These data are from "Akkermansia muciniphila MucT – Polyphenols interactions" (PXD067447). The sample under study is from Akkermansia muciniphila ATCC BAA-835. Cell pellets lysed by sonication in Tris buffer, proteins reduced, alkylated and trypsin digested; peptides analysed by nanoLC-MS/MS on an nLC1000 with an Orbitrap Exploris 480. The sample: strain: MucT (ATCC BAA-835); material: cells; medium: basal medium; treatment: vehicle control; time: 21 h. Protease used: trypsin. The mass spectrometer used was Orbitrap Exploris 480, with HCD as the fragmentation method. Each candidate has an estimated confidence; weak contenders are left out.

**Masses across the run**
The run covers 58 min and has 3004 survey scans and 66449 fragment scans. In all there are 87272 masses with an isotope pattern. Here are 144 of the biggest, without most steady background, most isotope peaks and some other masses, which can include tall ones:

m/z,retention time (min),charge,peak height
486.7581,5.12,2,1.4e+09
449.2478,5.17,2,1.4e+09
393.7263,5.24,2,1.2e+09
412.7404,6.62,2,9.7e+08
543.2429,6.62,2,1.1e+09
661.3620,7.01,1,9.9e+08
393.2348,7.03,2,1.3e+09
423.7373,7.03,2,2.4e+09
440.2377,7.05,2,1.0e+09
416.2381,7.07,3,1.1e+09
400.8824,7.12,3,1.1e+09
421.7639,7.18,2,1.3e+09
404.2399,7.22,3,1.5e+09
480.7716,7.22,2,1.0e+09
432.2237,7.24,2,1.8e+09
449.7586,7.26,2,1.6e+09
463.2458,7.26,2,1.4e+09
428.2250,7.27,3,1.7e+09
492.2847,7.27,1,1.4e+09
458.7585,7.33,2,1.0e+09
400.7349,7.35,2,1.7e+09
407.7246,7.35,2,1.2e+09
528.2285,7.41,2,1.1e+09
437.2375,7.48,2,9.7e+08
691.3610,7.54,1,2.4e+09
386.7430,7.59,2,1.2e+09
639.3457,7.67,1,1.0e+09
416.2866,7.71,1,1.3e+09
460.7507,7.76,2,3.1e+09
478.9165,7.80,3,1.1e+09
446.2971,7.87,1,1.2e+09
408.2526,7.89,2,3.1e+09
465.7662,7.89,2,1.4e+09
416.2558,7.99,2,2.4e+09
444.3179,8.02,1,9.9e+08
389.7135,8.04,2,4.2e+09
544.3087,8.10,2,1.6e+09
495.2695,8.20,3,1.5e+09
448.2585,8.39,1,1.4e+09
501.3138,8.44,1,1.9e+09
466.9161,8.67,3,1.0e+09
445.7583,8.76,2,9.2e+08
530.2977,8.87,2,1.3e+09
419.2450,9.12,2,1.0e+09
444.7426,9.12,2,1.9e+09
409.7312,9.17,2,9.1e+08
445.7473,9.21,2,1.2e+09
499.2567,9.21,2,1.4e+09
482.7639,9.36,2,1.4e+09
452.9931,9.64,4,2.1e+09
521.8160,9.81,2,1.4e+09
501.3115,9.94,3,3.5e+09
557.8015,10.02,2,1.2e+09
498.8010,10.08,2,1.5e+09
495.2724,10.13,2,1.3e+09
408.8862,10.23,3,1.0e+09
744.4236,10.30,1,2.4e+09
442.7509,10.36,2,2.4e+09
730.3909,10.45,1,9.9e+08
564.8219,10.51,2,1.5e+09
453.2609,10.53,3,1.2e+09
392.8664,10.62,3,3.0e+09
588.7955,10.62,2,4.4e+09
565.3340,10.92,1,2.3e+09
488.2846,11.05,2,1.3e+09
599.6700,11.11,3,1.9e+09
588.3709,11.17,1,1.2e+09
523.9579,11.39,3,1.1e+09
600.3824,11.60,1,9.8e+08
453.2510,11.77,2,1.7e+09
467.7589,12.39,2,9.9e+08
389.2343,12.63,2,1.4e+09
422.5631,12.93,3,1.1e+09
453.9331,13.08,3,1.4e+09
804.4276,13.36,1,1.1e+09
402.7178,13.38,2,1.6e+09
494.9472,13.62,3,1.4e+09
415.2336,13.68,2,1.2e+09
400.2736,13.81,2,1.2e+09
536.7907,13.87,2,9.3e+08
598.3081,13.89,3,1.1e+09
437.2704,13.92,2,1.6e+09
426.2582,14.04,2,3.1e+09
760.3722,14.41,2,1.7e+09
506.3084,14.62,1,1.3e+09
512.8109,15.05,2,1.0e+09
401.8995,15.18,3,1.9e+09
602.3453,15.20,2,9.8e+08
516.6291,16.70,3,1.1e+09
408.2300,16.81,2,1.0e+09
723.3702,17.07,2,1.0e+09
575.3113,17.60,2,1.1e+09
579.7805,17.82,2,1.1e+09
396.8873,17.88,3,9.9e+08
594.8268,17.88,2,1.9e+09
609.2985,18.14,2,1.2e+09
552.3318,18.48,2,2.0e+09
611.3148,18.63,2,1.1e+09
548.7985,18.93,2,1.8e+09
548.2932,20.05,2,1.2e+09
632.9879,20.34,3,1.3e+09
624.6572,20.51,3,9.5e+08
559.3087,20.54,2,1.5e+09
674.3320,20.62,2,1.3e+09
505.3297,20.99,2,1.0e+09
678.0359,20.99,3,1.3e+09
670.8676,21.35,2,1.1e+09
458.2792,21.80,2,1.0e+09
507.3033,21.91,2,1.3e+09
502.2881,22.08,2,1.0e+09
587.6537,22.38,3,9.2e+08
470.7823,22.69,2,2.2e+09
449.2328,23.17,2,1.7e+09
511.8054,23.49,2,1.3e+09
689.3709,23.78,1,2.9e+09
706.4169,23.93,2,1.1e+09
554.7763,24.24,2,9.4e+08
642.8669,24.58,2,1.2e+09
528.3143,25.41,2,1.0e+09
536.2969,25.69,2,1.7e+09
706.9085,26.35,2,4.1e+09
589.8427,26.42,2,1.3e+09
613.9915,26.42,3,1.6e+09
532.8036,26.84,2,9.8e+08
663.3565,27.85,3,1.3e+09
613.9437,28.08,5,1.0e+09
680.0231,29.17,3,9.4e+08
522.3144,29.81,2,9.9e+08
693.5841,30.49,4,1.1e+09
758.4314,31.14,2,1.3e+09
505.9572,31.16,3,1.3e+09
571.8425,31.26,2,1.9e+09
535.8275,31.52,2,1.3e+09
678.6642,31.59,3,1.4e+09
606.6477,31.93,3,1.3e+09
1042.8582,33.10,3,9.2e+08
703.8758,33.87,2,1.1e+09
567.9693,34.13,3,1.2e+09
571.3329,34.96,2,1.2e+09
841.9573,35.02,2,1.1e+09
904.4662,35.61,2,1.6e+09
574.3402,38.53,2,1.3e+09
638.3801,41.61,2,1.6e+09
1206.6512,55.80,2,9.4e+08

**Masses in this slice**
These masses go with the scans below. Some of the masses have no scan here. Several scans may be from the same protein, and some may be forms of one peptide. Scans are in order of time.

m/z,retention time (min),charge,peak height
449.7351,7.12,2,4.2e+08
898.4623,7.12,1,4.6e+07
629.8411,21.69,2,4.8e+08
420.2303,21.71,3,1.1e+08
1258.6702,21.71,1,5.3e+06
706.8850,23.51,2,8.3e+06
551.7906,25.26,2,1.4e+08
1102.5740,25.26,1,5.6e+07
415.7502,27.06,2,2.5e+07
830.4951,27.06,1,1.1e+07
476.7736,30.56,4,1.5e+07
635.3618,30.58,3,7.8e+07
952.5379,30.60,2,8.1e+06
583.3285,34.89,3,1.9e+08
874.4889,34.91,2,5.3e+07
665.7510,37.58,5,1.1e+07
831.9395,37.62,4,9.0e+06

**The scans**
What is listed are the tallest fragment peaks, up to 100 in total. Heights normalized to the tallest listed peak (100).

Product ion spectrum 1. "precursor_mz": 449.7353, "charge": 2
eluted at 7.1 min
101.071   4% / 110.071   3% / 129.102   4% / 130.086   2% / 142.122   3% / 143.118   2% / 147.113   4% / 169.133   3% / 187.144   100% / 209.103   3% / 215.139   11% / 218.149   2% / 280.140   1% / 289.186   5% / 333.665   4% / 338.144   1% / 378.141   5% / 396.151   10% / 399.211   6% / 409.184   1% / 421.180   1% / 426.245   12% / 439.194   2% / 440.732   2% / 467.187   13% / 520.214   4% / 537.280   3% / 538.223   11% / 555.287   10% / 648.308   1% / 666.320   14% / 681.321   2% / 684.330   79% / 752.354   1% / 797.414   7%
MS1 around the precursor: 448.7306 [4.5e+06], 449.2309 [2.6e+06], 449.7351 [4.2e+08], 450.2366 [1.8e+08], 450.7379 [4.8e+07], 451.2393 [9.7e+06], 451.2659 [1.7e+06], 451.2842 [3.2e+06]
Ion assignments:
- y1 +K, 147.113
- y2 +A, 218.149
- y3 +A, 289.186
- y4 +H, 426.245
- y5 +E, 555.287
- y6 +E, 684.330
- y7 +I, 797.414
- y7++, 399.211
- b2 +TI, 215.139
- b6, 681.321
- b7 +A, 752.354
- y1-H2O, 129.102
- y1-NH3, 130.086
- y5-H2O, 537.280
- y6-H2O, 666.320
- y6-H2O++, 333.665
- a2, 187.144
- precursor-H2O++, 440.732
- internal HA, 209.103
- internal HAA, 280.140
- internal EHA, 338.144
- internal EEH-H2O, 378.141
- internal EEH, 396.151
- internal EHAA, 409.184
- internal EEHA, 467.187
- Imm-H, 110.071
What it could be:
1) TIEEHAAK - near certain
From: Carbamoyl phosphate synthase large chain (carB, B2UPH5)

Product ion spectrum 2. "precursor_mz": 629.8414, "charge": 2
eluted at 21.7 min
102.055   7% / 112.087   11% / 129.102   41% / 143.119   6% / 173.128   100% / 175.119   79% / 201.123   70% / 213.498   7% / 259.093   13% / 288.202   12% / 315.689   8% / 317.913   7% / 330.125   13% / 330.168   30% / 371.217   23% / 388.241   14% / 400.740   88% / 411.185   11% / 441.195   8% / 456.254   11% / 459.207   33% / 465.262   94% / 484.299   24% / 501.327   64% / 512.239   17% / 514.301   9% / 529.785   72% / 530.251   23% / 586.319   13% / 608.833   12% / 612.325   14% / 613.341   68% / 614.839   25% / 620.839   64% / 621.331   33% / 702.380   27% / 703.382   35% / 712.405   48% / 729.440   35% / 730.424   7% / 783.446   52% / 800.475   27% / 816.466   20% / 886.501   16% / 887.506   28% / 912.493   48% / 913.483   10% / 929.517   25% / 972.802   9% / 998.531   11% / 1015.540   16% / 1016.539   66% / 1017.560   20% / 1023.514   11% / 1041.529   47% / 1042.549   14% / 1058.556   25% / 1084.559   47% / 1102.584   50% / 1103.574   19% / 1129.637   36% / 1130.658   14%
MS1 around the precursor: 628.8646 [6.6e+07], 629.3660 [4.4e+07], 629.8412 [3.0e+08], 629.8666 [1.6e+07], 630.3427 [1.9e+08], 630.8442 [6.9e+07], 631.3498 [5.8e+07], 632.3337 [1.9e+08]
Ion assignments:
- y1 +R, 175.119
- y3 +GR, 388.241
- y4 +L, 501.327
- y5++ +E, 315.689
- y6 +V, 729.440
- y7 +A, 800.475
- y7++, 400.740
- y8 +E, 929.517
- y8++, 465.262
- y9 +E, 1058.556
- y9++, 529.785
- y10++ +L, 586.319
- b2 +SL, 201.123
- b3 +E, 330.168
- b4 +E, 459.207
- b5 +A, 530.251
- b10, 1084.559
- y3-NH3, 371.217
- y4-NH3, 484.299
- y5-NH3, 613.341
- y6-NH3, 712.405
- y7-NH3, 783.446
- y8-NH3, 912.493
- y8-H2O++, 456.254
- y9-NH3, 1041.529
- b4-H2O, 441.195
- b5-H2O, 512.239
- a2, 173.128
- precursor-H2O++, 620.839
- precursor-NH3++, 621.331
- internal EE, 259.093
- Imm-E, 102.055
- Imm-R-NH3, 112.087
What it could be:
1) SLEEAVELGRR - near certain
From: Carbamoyl phosphate synthase large chain (carB, B2UPH5)
Probably mixed in: KLEALSTPELR, 2+, precursor 628.86. Ions: y2 288.202, y4 514.301, y6 702.380, y8 886.501, y9 1015.540

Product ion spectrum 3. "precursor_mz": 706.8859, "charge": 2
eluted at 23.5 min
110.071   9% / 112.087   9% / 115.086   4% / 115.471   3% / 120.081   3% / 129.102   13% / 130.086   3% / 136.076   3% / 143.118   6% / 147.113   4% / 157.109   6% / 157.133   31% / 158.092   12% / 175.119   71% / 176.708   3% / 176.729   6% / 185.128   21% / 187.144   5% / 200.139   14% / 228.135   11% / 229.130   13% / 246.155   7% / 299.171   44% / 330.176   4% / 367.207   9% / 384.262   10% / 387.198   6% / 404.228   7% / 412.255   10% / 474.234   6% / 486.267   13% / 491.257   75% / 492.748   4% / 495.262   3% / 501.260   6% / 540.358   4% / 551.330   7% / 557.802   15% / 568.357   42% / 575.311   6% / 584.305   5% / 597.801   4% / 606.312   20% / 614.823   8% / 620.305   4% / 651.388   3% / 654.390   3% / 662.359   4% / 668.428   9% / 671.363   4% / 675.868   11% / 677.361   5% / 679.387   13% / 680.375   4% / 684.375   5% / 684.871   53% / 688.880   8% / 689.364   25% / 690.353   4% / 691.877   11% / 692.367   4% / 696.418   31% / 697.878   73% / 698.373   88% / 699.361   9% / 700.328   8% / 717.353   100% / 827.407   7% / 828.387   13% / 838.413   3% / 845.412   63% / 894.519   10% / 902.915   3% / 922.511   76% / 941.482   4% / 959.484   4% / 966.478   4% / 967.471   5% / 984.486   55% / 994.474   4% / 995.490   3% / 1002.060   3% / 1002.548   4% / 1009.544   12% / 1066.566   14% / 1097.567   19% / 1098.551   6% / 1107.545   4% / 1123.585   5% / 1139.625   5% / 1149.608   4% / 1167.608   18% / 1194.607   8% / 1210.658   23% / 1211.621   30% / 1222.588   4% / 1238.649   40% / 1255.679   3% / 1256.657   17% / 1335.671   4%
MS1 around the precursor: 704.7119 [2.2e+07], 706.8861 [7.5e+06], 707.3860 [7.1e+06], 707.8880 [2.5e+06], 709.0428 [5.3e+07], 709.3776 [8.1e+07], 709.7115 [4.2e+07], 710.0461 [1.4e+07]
Ion assignments:
- y1 +R, 175.119
- y2 +A, 246.155
- y4 +GT, 404.228
- y5 +S, 491.257
- y6 +E, 620.305
- y7 +P, 717.353
- y8 +Q, 845.412
- y9++ +R, 501.260
- y10++ +I, 557.802
- y11++ +N, 614.823
- y12++ +L, 671.363
- b2 +AL, 185.128
- b3 +N, 299.171
- b4 +I, 412.255
- b5 +R, 568.357
- b6 +Q, 696.418
- b8 +PE, 922.511
- b9 +S, 1009.544
- b10 +G, 1066.566
- b11 +T, 1167.608
- b11++, 584.305
- b12 +A, 1238.649
- y1-H2O, 157.109
- y1-NH3, 158.092
- y2-NH3, 229.130
- y3-NH3, 330.176
- y4-NH3, 387.198
- y5-NH3, 474.234
- y7-NH3, 700.328
- y8-H2O, 827.407
- y8-NH3, 828.387
- y9-NH3, 984.486
- y9-NH3++, 492.748
- y10-NH3, 1097.567
- y11-NH3, 1211.621
- y11-NH3++, 606.312
- y12-H2O++, 662.359
- b5-NH3, 551.330
- b6-NH3, 679.387
- b11-H2O, 1149.608
- a2, 157.133
- a4, 384.262
- a5, 540.358
- a8, 894.519
- a11, 1139.625
- a12, 1210.658
- precursor-H2O++, 697.878
- precursor-NH3++, 698.373
- internal LN-CO, 200.139
- internal LN, 228.135
- Imm-R-NH3, 112.087
What it could be:
1) ALNIRQPESGTAR - near certain
From: Carbamoyl phosphate synthase large chain (carB, B2UPH5)

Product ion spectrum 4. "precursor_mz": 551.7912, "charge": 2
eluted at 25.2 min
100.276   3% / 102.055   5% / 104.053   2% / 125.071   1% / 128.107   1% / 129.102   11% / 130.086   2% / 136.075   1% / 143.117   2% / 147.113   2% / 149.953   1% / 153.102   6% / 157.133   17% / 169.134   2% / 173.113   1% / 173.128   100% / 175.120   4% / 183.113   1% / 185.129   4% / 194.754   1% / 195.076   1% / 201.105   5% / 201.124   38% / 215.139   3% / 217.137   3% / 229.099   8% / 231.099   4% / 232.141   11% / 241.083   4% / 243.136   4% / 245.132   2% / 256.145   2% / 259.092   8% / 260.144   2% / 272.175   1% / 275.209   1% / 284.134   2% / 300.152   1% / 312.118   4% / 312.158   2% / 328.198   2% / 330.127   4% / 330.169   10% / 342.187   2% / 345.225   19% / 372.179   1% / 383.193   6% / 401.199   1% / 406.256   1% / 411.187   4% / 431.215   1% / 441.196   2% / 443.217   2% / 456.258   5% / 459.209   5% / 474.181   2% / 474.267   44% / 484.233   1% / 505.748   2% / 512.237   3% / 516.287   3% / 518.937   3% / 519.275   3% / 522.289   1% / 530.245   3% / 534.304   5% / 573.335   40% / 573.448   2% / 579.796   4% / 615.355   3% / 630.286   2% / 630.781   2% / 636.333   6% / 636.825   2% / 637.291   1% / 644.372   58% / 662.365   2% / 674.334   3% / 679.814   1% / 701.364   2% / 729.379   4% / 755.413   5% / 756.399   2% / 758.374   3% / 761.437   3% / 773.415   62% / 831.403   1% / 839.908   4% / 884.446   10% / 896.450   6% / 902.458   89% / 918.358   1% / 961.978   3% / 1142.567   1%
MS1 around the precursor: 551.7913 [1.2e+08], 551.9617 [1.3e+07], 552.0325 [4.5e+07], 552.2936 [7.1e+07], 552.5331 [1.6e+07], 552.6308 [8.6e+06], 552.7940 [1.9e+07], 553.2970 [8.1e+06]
Relative to scan 2, this peptide measures about 156.10 Da lighter. Recurring here: that scan's b2, b3, b4, b5 and y1. Shifted by that mass: that scan's y3 to 232.141 (y2 here), y4 to 345.225 (y3 here), y6 to 573.335 (y5 here), y7 to 644.372 (y6 here), y8 to 773.415 (y7 here).
Ion assignments:
- y1 +R, 175.120
- y2 +G, 232.141
- y3 +L, 345.225
- y4 +E, 474.267
- y5 +V, 573.335
- y6 +A, 644.372
- y7 +E, 773.415
- y8 +E, 902.458
- b2 +SL, 201.124
- b3 +E, 330.169
- b4 +E, 459.209
- b5 +A, 530.245
- y3-NH3, 328.198
- y4-H2O, 456.258
- y8-H2O, 884.446
- y8-NH3++, 443.217
- b2-H2O, 183.113
- b3-H2O, 312.158
- b4-H2O, 441.196
- b5-H2O, 512.237
- a2, 173.128
- a4, 431.215
- internal LE-CO, 215.139
- internal EE-CO, 231.099
- internal EE-H2O, 241.083
- internal LE, 243.136
- internal EE, 259.092
- internal EEA-H2O, 312.118
- internal EEA, 330.127
- internal LEE, 372.179
- Imm-E, 102.055
What it could be:
1) SLEEAVELGR - near certain
From: Carbamoyl phosphate synthase large chain (carB, B2UPH5)
Probably mixed in: AIPMIYNKMDHEVQGAMKK, 4+, precursor 551.78. Ions: y1 147.113, b2 185.129, y2 275.209, y5 534.304, y6 662.365, y7 761.437, y10 1142.567

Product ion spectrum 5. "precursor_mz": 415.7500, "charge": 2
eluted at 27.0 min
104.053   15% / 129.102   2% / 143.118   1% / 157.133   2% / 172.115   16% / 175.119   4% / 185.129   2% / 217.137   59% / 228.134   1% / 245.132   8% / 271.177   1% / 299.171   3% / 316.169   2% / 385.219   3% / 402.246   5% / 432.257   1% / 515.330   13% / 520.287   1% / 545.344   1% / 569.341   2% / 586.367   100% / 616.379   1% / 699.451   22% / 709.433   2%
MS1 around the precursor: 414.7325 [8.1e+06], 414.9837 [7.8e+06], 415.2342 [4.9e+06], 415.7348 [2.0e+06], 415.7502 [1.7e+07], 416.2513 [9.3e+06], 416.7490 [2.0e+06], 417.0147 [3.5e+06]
Ion assignments:
- y1 +R, 175.119
- y3 +NI, 402.246
- y4 +L, 515.330
- y5 +A, 586.367
- y6 +I, 699.451
- b2 +MI, 245.132
- b3 +A, 316.169
- y2-NH3, 271.177
- y3-NH3, 385.219
- y5-NH3, 569.341
- a2, 217.137
- internal IA-CO, 157.133
- internal IA, 185.129
- internal ALN, 299.171
- Imm-M, 104.053
What it could be:
1) MIALNIR - near certain
From: Carbamoyl phosphate synthase large chain (carB, B2UPH5)
Probably mixed in: VGALRDEVEAAIKER, 4+, precursor 414.73. Ions: b3 228.134, y3 432.257, y4 545.344, y5 616.379

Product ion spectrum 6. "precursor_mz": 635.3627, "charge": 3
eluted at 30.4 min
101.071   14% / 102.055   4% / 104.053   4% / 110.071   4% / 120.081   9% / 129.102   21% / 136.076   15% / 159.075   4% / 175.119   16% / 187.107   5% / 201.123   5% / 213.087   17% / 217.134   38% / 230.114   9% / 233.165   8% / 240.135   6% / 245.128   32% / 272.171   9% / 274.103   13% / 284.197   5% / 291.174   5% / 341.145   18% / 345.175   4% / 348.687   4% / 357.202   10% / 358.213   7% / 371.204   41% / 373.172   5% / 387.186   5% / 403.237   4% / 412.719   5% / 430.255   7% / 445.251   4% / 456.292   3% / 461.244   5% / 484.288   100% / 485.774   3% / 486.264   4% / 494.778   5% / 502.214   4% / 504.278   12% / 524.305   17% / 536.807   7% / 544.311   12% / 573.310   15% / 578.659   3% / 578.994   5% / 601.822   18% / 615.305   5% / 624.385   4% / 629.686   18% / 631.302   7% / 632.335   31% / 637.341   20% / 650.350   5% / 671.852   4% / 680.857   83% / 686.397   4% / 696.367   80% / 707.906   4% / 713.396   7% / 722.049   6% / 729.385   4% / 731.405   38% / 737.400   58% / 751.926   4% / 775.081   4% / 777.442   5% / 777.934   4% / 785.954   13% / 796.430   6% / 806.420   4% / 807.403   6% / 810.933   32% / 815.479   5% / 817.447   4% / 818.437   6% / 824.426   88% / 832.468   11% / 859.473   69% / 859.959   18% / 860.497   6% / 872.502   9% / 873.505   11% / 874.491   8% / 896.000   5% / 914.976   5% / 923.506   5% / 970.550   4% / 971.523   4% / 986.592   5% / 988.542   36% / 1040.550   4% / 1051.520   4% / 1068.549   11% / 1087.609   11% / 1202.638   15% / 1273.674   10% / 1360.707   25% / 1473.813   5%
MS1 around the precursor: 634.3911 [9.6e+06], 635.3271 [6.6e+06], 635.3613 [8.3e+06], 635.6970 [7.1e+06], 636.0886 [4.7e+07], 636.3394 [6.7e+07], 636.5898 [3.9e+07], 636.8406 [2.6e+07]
Ion assignments:
- y1 +R, 175.119
- y8, 832.468
- y13++, 707.906
- y16++ +IGY, 874.491
- b6, 686.397
- b7 +M, 817.447
- b9++ +VR, 536.807
- b13++, 751.926
- y5-NH3, 484.288
- y9-H2O, 970.550
- precursor-NH3+++, 629.686
- Imm-M, 104.053
- Imm-F, 120.081
- Imm-Y, 136.076
What it could be:
1) RIGYPVMVRPSFVLGGR - very likely
From: Carbamoyl phosphate synthase large chain (carB, B2UPH5)
Probably mixed in: RVDIPDQPFISADVEKVQTVER, 4+, precursor 636.09. Ions: b3 371.204, y4 504.278, y5 632.335, b6 696.367, y6 731.405, b7 824.426, y8 988.542, b9 1068.549, y9 1087.609, y10 1202.638, y11 1273.674, y12 1360.707

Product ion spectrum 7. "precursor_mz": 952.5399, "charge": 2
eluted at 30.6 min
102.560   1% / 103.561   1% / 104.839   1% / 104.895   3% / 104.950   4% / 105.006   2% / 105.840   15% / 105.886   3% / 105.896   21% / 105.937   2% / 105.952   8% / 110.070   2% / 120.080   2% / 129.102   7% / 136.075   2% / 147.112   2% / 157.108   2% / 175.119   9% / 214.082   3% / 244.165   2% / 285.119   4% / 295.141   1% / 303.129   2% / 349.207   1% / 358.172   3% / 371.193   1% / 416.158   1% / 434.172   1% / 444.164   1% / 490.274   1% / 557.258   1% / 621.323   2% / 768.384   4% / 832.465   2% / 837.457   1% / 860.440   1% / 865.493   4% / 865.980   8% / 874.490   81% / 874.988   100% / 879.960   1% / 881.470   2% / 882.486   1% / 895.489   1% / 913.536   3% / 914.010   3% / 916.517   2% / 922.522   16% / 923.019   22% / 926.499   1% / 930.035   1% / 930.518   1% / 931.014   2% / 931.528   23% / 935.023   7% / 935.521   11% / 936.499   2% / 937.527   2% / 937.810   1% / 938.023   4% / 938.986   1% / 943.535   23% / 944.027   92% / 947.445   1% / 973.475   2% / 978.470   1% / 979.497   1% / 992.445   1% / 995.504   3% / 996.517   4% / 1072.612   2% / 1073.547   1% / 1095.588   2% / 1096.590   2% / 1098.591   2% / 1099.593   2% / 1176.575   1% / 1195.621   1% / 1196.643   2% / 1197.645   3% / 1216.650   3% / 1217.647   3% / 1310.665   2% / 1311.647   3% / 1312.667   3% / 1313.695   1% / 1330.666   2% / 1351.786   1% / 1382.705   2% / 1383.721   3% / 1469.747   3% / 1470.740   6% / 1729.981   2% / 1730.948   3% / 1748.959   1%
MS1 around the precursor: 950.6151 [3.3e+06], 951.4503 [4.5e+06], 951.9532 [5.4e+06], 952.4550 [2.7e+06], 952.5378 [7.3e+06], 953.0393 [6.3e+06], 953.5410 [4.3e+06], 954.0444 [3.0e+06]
Same neutral mass as scan 6, in a different charge state and at about the same time. The peaks in common include scan 6's y1, y8 and y16++.
Ion assignments:
- y1 +R, 175.119
- y8, 832.465
- y16++, 874.490
- b4, 490.274
- b8, 916.517
- b9 +R, 1072.612
- b16, 1729.981
- b16++, 865.493
- y1-H2O, 157.108
- y16-NH3, 1730.948
- y16-NH3++, 865.980
- precursor-H2O++, 943.535
- precursor-NH3++, 944.027
- Imm-F, 120.080
- Imm-Y, 136.075
- y16++ iso1, 874.988
What it could be:
1) RIGYPVMVRPSFVLGGR - very likely
From: Carbamoyl phosphate synthase large chain (carB, B2UPH5)

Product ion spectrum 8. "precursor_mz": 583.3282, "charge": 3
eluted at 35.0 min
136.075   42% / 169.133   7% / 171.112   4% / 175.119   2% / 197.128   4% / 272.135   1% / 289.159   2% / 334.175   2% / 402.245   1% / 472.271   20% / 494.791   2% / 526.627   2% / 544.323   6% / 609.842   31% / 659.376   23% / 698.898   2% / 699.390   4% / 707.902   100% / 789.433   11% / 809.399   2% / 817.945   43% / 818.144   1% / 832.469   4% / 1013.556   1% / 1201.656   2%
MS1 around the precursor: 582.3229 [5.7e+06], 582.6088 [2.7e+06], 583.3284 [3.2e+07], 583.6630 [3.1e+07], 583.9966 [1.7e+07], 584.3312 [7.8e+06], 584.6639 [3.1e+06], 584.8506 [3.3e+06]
Against scan 7, the neutral mass is about 156.10 Da lighter. Shared peaks include that scan's y1 and y8. Moved by the same mass: scan 7's b4 to 334.175 (b3 here).
Ion assignments:
- y1 +R, 175.119
- y3 +GG, 289.159
- y4 +L, 402.245
- y8, 832.469
- y9++ +R, 494.791
- y10++ +V, 544.323
- y11++ +M, 609.842
- y12++ +V, 659.376
- y13++ +P, 707.902
- y13+++, 472.271
- y14++ +Y, 789.433
- y14+++, 526.627
- y15++ +G, 817.945
- b2 +IG, 171.112
- b3 +Y, 334.175
- b9, 1013.556
- y3-NH3, 272.135
- y11-NH3, 1201.656
- y13-H2O++, 698.898
- y13-NH3++, 699.390
- internal PV-CO, 169.133
- internal PV, 197.128
- Imm-Y, 136.075
What it could be:
1) IGYPVMVRPSFVLGGR - near certain
From: Carbamoyl phosphate synthase large chain (carB, B2UPH5)

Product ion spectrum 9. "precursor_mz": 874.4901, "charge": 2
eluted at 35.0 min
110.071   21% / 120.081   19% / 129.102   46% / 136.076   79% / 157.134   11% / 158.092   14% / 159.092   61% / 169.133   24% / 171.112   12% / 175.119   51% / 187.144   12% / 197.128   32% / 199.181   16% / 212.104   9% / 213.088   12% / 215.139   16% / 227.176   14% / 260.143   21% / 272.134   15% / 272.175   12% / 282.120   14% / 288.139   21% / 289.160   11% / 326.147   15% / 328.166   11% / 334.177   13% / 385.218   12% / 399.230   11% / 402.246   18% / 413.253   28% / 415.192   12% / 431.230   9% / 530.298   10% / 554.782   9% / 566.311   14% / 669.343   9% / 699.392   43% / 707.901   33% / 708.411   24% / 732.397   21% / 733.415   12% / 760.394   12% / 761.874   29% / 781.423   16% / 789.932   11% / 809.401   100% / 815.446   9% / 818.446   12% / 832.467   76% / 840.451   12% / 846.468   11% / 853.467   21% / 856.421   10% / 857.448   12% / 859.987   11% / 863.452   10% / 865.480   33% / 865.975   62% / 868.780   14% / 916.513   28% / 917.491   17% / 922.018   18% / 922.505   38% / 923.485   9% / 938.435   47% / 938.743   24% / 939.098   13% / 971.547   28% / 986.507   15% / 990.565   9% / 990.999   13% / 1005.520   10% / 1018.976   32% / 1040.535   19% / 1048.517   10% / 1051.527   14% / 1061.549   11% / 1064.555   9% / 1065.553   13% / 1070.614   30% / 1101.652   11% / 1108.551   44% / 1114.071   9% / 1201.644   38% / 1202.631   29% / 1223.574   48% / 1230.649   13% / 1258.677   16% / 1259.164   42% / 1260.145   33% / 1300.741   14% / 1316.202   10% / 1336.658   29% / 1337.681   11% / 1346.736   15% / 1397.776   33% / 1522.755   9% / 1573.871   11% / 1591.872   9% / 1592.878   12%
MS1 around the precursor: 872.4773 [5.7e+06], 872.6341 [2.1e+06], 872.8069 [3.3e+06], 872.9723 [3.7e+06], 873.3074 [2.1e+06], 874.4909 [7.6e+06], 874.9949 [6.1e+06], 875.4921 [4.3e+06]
The same neutral mass as scan 8, in a different charge state and at about the same time. The peaks in common include scan 8's b2, b3, y1, y3, y4, y8 and y13++.
Ion assignments:
- y1 +R, 175.119
- y3 +GG, 289.160
- y4 +L, 402.246
- y8, 832.467
- y13++, 707.901
- b2 +IG, 171.112
- b3 +Y, 334.177
- b4 +P, 431.230
- b5 +V, 530.298
- b7 +MV, 760.394
- b8 +R, 916.513
- b12, 1346.736
- b15 +LGG, 1573.871
- y1-NH3, 158.092
- y3-NH3, 272.134
- y4-NH3, 385.218
- y8-NH3, 815.446
- y9-NH3, 971.547
- y10-NH3, 1070.614
- y11-NH3, 1201.644
- y12-NH3, 1300.741
- y13-NH3, 1397.776
- y13-NH3++, 699.392
- b11-NH3, 1230.649
- precursor-H2O++, 865.480
- precursor-NH3++, 865.975
- Imm-F, 120.081
- Imm-Y, 136.076
What it could be:
1) IGYPVMVRPSFVLGGR - near certain
From: Carbamoyl phosphate synthase large chain (carB, B2UPH5)

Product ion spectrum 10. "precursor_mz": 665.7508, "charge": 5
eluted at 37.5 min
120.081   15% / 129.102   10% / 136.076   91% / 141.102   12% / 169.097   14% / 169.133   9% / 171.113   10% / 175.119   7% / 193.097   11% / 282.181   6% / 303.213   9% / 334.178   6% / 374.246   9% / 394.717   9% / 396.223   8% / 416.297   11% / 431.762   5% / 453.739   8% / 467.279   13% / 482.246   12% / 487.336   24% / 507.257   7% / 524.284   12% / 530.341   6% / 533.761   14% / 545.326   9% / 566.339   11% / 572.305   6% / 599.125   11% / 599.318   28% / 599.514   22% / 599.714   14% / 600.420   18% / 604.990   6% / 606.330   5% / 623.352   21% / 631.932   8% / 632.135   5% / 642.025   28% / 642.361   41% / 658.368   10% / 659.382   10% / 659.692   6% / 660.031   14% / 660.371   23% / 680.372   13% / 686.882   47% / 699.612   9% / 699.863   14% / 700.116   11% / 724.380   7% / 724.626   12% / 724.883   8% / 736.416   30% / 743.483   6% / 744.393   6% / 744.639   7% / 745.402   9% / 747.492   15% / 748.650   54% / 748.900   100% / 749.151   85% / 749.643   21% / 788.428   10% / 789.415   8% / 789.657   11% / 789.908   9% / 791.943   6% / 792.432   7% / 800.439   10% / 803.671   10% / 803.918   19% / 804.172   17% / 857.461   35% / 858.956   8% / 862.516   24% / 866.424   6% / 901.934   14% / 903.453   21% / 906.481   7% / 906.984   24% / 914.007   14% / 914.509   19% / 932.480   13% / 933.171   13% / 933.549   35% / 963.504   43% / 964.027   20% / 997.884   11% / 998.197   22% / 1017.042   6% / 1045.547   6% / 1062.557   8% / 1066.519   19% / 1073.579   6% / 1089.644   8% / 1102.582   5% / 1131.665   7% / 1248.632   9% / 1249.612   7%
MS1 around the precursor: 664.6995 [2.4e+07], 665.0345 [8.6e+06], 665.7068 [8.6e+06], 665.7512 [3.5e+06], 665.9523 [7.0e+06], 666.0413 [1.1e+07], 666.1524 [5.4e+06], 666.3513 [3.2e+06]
Against scan 9, this peptide measures about 1576.75 Da heavier. The peaks in common include that scan's b2, b3 and y1.
Ion assignments:
- y1 +R, 175.119
- y2 +K, 303.213
- y3 +L, 416.297
- y4 +N, 530.341
- y5 +E, 659.382
- y6 +E, 788.428
- y6++, 394.717
- y7 +D, 903.453
- y8 +Y, 1066.519
- y8++, 533.761
- b2 +IG, 171.113
- b3 +Y, 334.178
- b20++, 1073.579
- b25+++, 932.480
- y5-NH3, 642.361
- Imm-F, 120.081
- Imm-Y, 136.076
What it could be:
1) IGYPVMVRPSFVLGGRGMEVIYDEENLKR - very likely
From: Carbamoyl phosphate synthase large chain (carB, B2UPH5)
Probably mixed in: APLNQVGPEGVADFLAIRK, 3+, precursor 665.71. Ions: b2 169.097, b3 282.181, b4 396.223, y4 487.336, b5 524.284, y5 600.420, b6 623.352, b7 680.372, y6 747.492, y7 862.516, y8 933.549, b11 1062.557, y10 1089.644, b13 1248.632

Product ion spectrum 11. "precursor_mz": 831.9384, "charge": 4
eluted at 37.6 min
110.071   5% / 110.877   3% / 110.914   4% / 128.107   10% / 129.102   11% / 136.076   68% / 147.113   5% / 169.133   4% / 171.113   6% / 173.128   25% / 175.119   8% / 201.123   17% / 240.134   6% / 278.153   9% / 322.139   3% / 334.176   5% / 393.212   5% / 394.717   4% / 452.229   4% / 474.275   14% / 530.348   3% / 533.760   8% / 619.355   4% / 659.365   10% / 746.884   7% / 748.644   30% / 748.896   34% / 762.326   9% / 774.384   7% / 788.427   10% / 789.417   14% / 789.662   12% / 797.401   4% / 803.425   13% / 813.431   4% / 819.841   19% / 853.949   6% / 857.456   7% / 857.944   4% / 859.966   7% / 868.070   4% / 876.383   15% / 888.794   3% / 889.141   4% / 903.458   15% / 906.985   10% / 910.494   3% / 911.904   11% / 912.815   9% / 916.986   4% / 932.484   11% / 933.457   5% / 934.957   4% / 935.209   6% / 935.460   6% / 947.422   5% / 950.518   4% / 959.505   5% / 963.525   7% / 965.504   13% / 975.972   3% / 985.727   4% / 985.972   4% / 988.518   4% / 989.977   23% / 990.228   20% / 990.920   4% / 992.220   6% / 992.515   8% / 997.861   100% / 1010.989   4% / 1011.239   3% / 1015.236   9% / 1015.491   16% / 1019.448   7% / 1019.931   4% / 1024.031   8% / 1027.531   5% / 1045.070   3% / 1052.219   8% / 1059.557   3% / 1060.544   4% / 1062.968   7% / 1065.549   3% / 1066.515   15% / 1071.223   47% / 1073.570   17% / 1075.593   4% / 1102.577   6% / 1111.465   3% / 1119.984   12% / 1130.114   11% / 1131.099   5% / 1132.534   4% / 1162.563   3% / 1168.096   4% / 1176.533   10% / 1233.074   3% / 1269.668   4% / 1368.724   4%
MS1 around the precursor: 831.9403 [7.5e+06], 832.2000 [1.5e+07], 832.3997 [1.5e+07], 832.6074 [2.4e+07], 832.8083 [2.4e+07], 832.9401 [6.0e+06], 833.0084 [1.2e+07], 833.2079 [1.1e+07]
The same neutral mass as scan 10, in a different charge state and at about the same time. Shared peaks include scan 10's b25+++, y1, y4, y6, y6++, y7, y8 and y8++.
Ion assignments:
- y1 +R, 175.119
- y4 +NLK, 530.348
- y6 +EE, 788.427
- y6++, 394.717
- y7 +D, 903.458
- y7++, 452.229
- y8 +Y, 1066.515
- y8++, 533.760
- y16++, 933.457
- y23+++, 888.794
- y25+++ +VM, 965.504
- y26+++ +P, 997.861
- y26++++, 748.644
- y27+++ +Y, 1052.219
- y28+++ +G, 1071.223
- b2 +IG, 171.113
- b3 +Y, 334.176
- b18++, 959.505
- b19++ +E, 1024.031
- b20++ +V, 1073.570
- b21++ +I, 1130.114
- b25+++, 932.484
- y9-NH3, 1162.563
- b18-H2O++, 950.518
- Imm-Y, 136.076
- y26++++ iso1, 748.896
What it could be:
1) IGYPVMVRPSFVLGGRGMEVIYDEENLKR - near certain
From: Carbamoyl phosphate synthase large chain (carB, B2UPH5)

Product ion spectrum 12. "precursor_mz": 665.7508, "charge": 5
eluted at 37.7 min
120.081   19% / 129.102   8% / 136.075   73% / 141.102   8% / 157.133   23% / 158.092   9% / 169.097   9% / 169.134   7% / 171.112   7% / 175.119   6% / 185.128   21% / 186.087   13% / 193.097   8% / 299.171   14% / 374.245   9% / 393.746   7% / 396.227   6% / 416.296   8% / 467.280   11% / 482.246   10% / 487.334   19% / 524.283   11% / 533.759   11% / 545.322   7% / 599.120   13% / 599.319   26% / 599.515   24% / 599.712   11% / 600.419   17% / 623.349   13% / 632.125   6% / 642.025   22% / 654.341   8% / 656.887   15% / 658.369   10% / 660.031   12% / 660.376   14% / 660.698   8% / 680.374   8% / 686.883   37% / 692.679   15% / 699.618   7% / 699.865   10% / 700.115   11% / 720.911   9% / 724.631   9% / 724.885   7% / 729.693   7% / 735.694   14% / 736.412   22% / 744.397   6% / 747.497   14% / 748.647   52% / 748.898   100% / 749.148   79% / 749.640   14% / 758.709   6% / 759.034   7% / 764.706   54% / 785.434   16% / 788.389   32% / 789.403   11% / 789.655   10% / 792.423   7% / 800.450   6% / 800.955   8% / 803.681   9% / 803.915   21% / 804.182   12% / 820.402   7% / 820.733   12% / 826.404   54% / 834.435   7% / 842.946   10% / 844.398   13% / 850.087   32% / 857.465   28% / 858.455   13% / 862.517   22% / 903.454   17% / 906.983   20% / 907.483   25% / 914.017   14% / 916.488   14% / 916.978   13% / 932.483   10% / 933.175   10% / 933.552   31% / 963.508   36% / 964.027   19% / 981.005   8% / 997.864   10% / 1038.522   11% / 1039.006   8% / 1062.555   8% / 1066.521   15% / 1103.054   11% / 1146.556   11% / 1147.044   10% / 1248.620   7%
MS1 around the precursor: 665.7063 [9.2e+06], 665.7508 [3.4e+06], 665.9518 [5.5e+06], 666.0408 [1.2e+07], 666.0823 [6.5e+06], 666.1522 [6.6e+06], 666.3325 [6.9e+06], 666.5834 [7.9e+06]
Same precursor as scan 10 and at about the same time. Shared peaks include scan 10's b2, b25+++, y1, y3, y7, y8 and y8++.
Ion assignments:
- y1 +R, 175.119
- y3 +LK, 416.296
- y7, 903.454
- y8 +Y, 1066.521
- y8++, 533.759
- y26+++, 997.864
- y26^5, 599.120
- b2 +IG, 171.112
- b25+++, 932.483
- y1-NH3, 158.092
- y17-H2O++, 981.005
- Imm-F, 120.081
- Imm-Y, 136.075
- y26^5 iso1, 599.319
- y26^5 iso2, 599.515
- y26^5 iso3, 599.712
What it could be:
1) IGYPVMVRPSFVLGGRGMEVIYDEENLKR - very likely
From: Carbamoyl phosphate synthase large chain (carB, B2UPH5)
Probably mixed in: APLNQVGPEGVADFLAIRK, 3+, precursor 665.71. Ions: b2 169.097, b4 396.227, y4 487.334, b5 524.283, y5 600.419, b6 623.349, b7 680.374, y7 862.517, y8 933.552, b11 1062.555, b13 1248.620

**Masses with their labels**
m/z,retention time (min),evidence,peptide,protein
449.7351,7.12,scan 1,TIEEHAAK,carB
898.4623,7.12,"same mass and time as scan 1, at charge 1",TIEEHAAK,carB
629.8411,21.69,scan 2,SLEEAVELGRR,carB
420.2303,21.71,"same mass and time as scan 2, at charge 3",SLEEAVELGRR,carB
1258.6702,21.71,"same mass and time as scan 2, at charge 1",SLEEAVELGRR,carB
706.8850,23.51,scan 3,ALNIRQPESGTAR,carB
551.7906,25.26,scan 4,SLEEAVELGR,carB
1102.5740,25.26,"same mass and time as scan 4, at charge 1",SLEEAVELGR,carB
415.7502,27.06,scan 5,MIALNIR,carB
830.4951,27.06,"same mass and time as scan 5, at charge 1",MIALNIR,carB
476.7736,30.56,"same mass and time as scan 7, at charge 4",RIGYPVMVRPSFVLGGR,carB
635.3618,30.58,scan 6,RIGYPVMVRPSFVLGGR,carB
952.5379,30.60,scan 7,RIGYPVMVRPSFVLGGR,carB
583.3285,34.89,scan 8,IGYPVMVRPSFVLGGR,carB
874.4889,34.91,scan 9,IGYPVMVRPSFVLGGR,carB
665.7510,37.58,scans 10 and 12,IGYPVMVRPSFVLGGRGMEVIYDEENLKR,carB
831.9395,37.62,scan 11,IGYPVMVRPSFVLGGRGMEVIYDEENLKR,carB

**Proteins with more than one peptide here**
- Scans 1, 2, 3, 4, 5, 6, 7, 8, 9, 10, 11 and 12: 8 peptides of Carbamoyl phosphate synthase large chain (carB, B2UPH5). These scans cover residues 675-729 and 801-808 of its 1064 residues.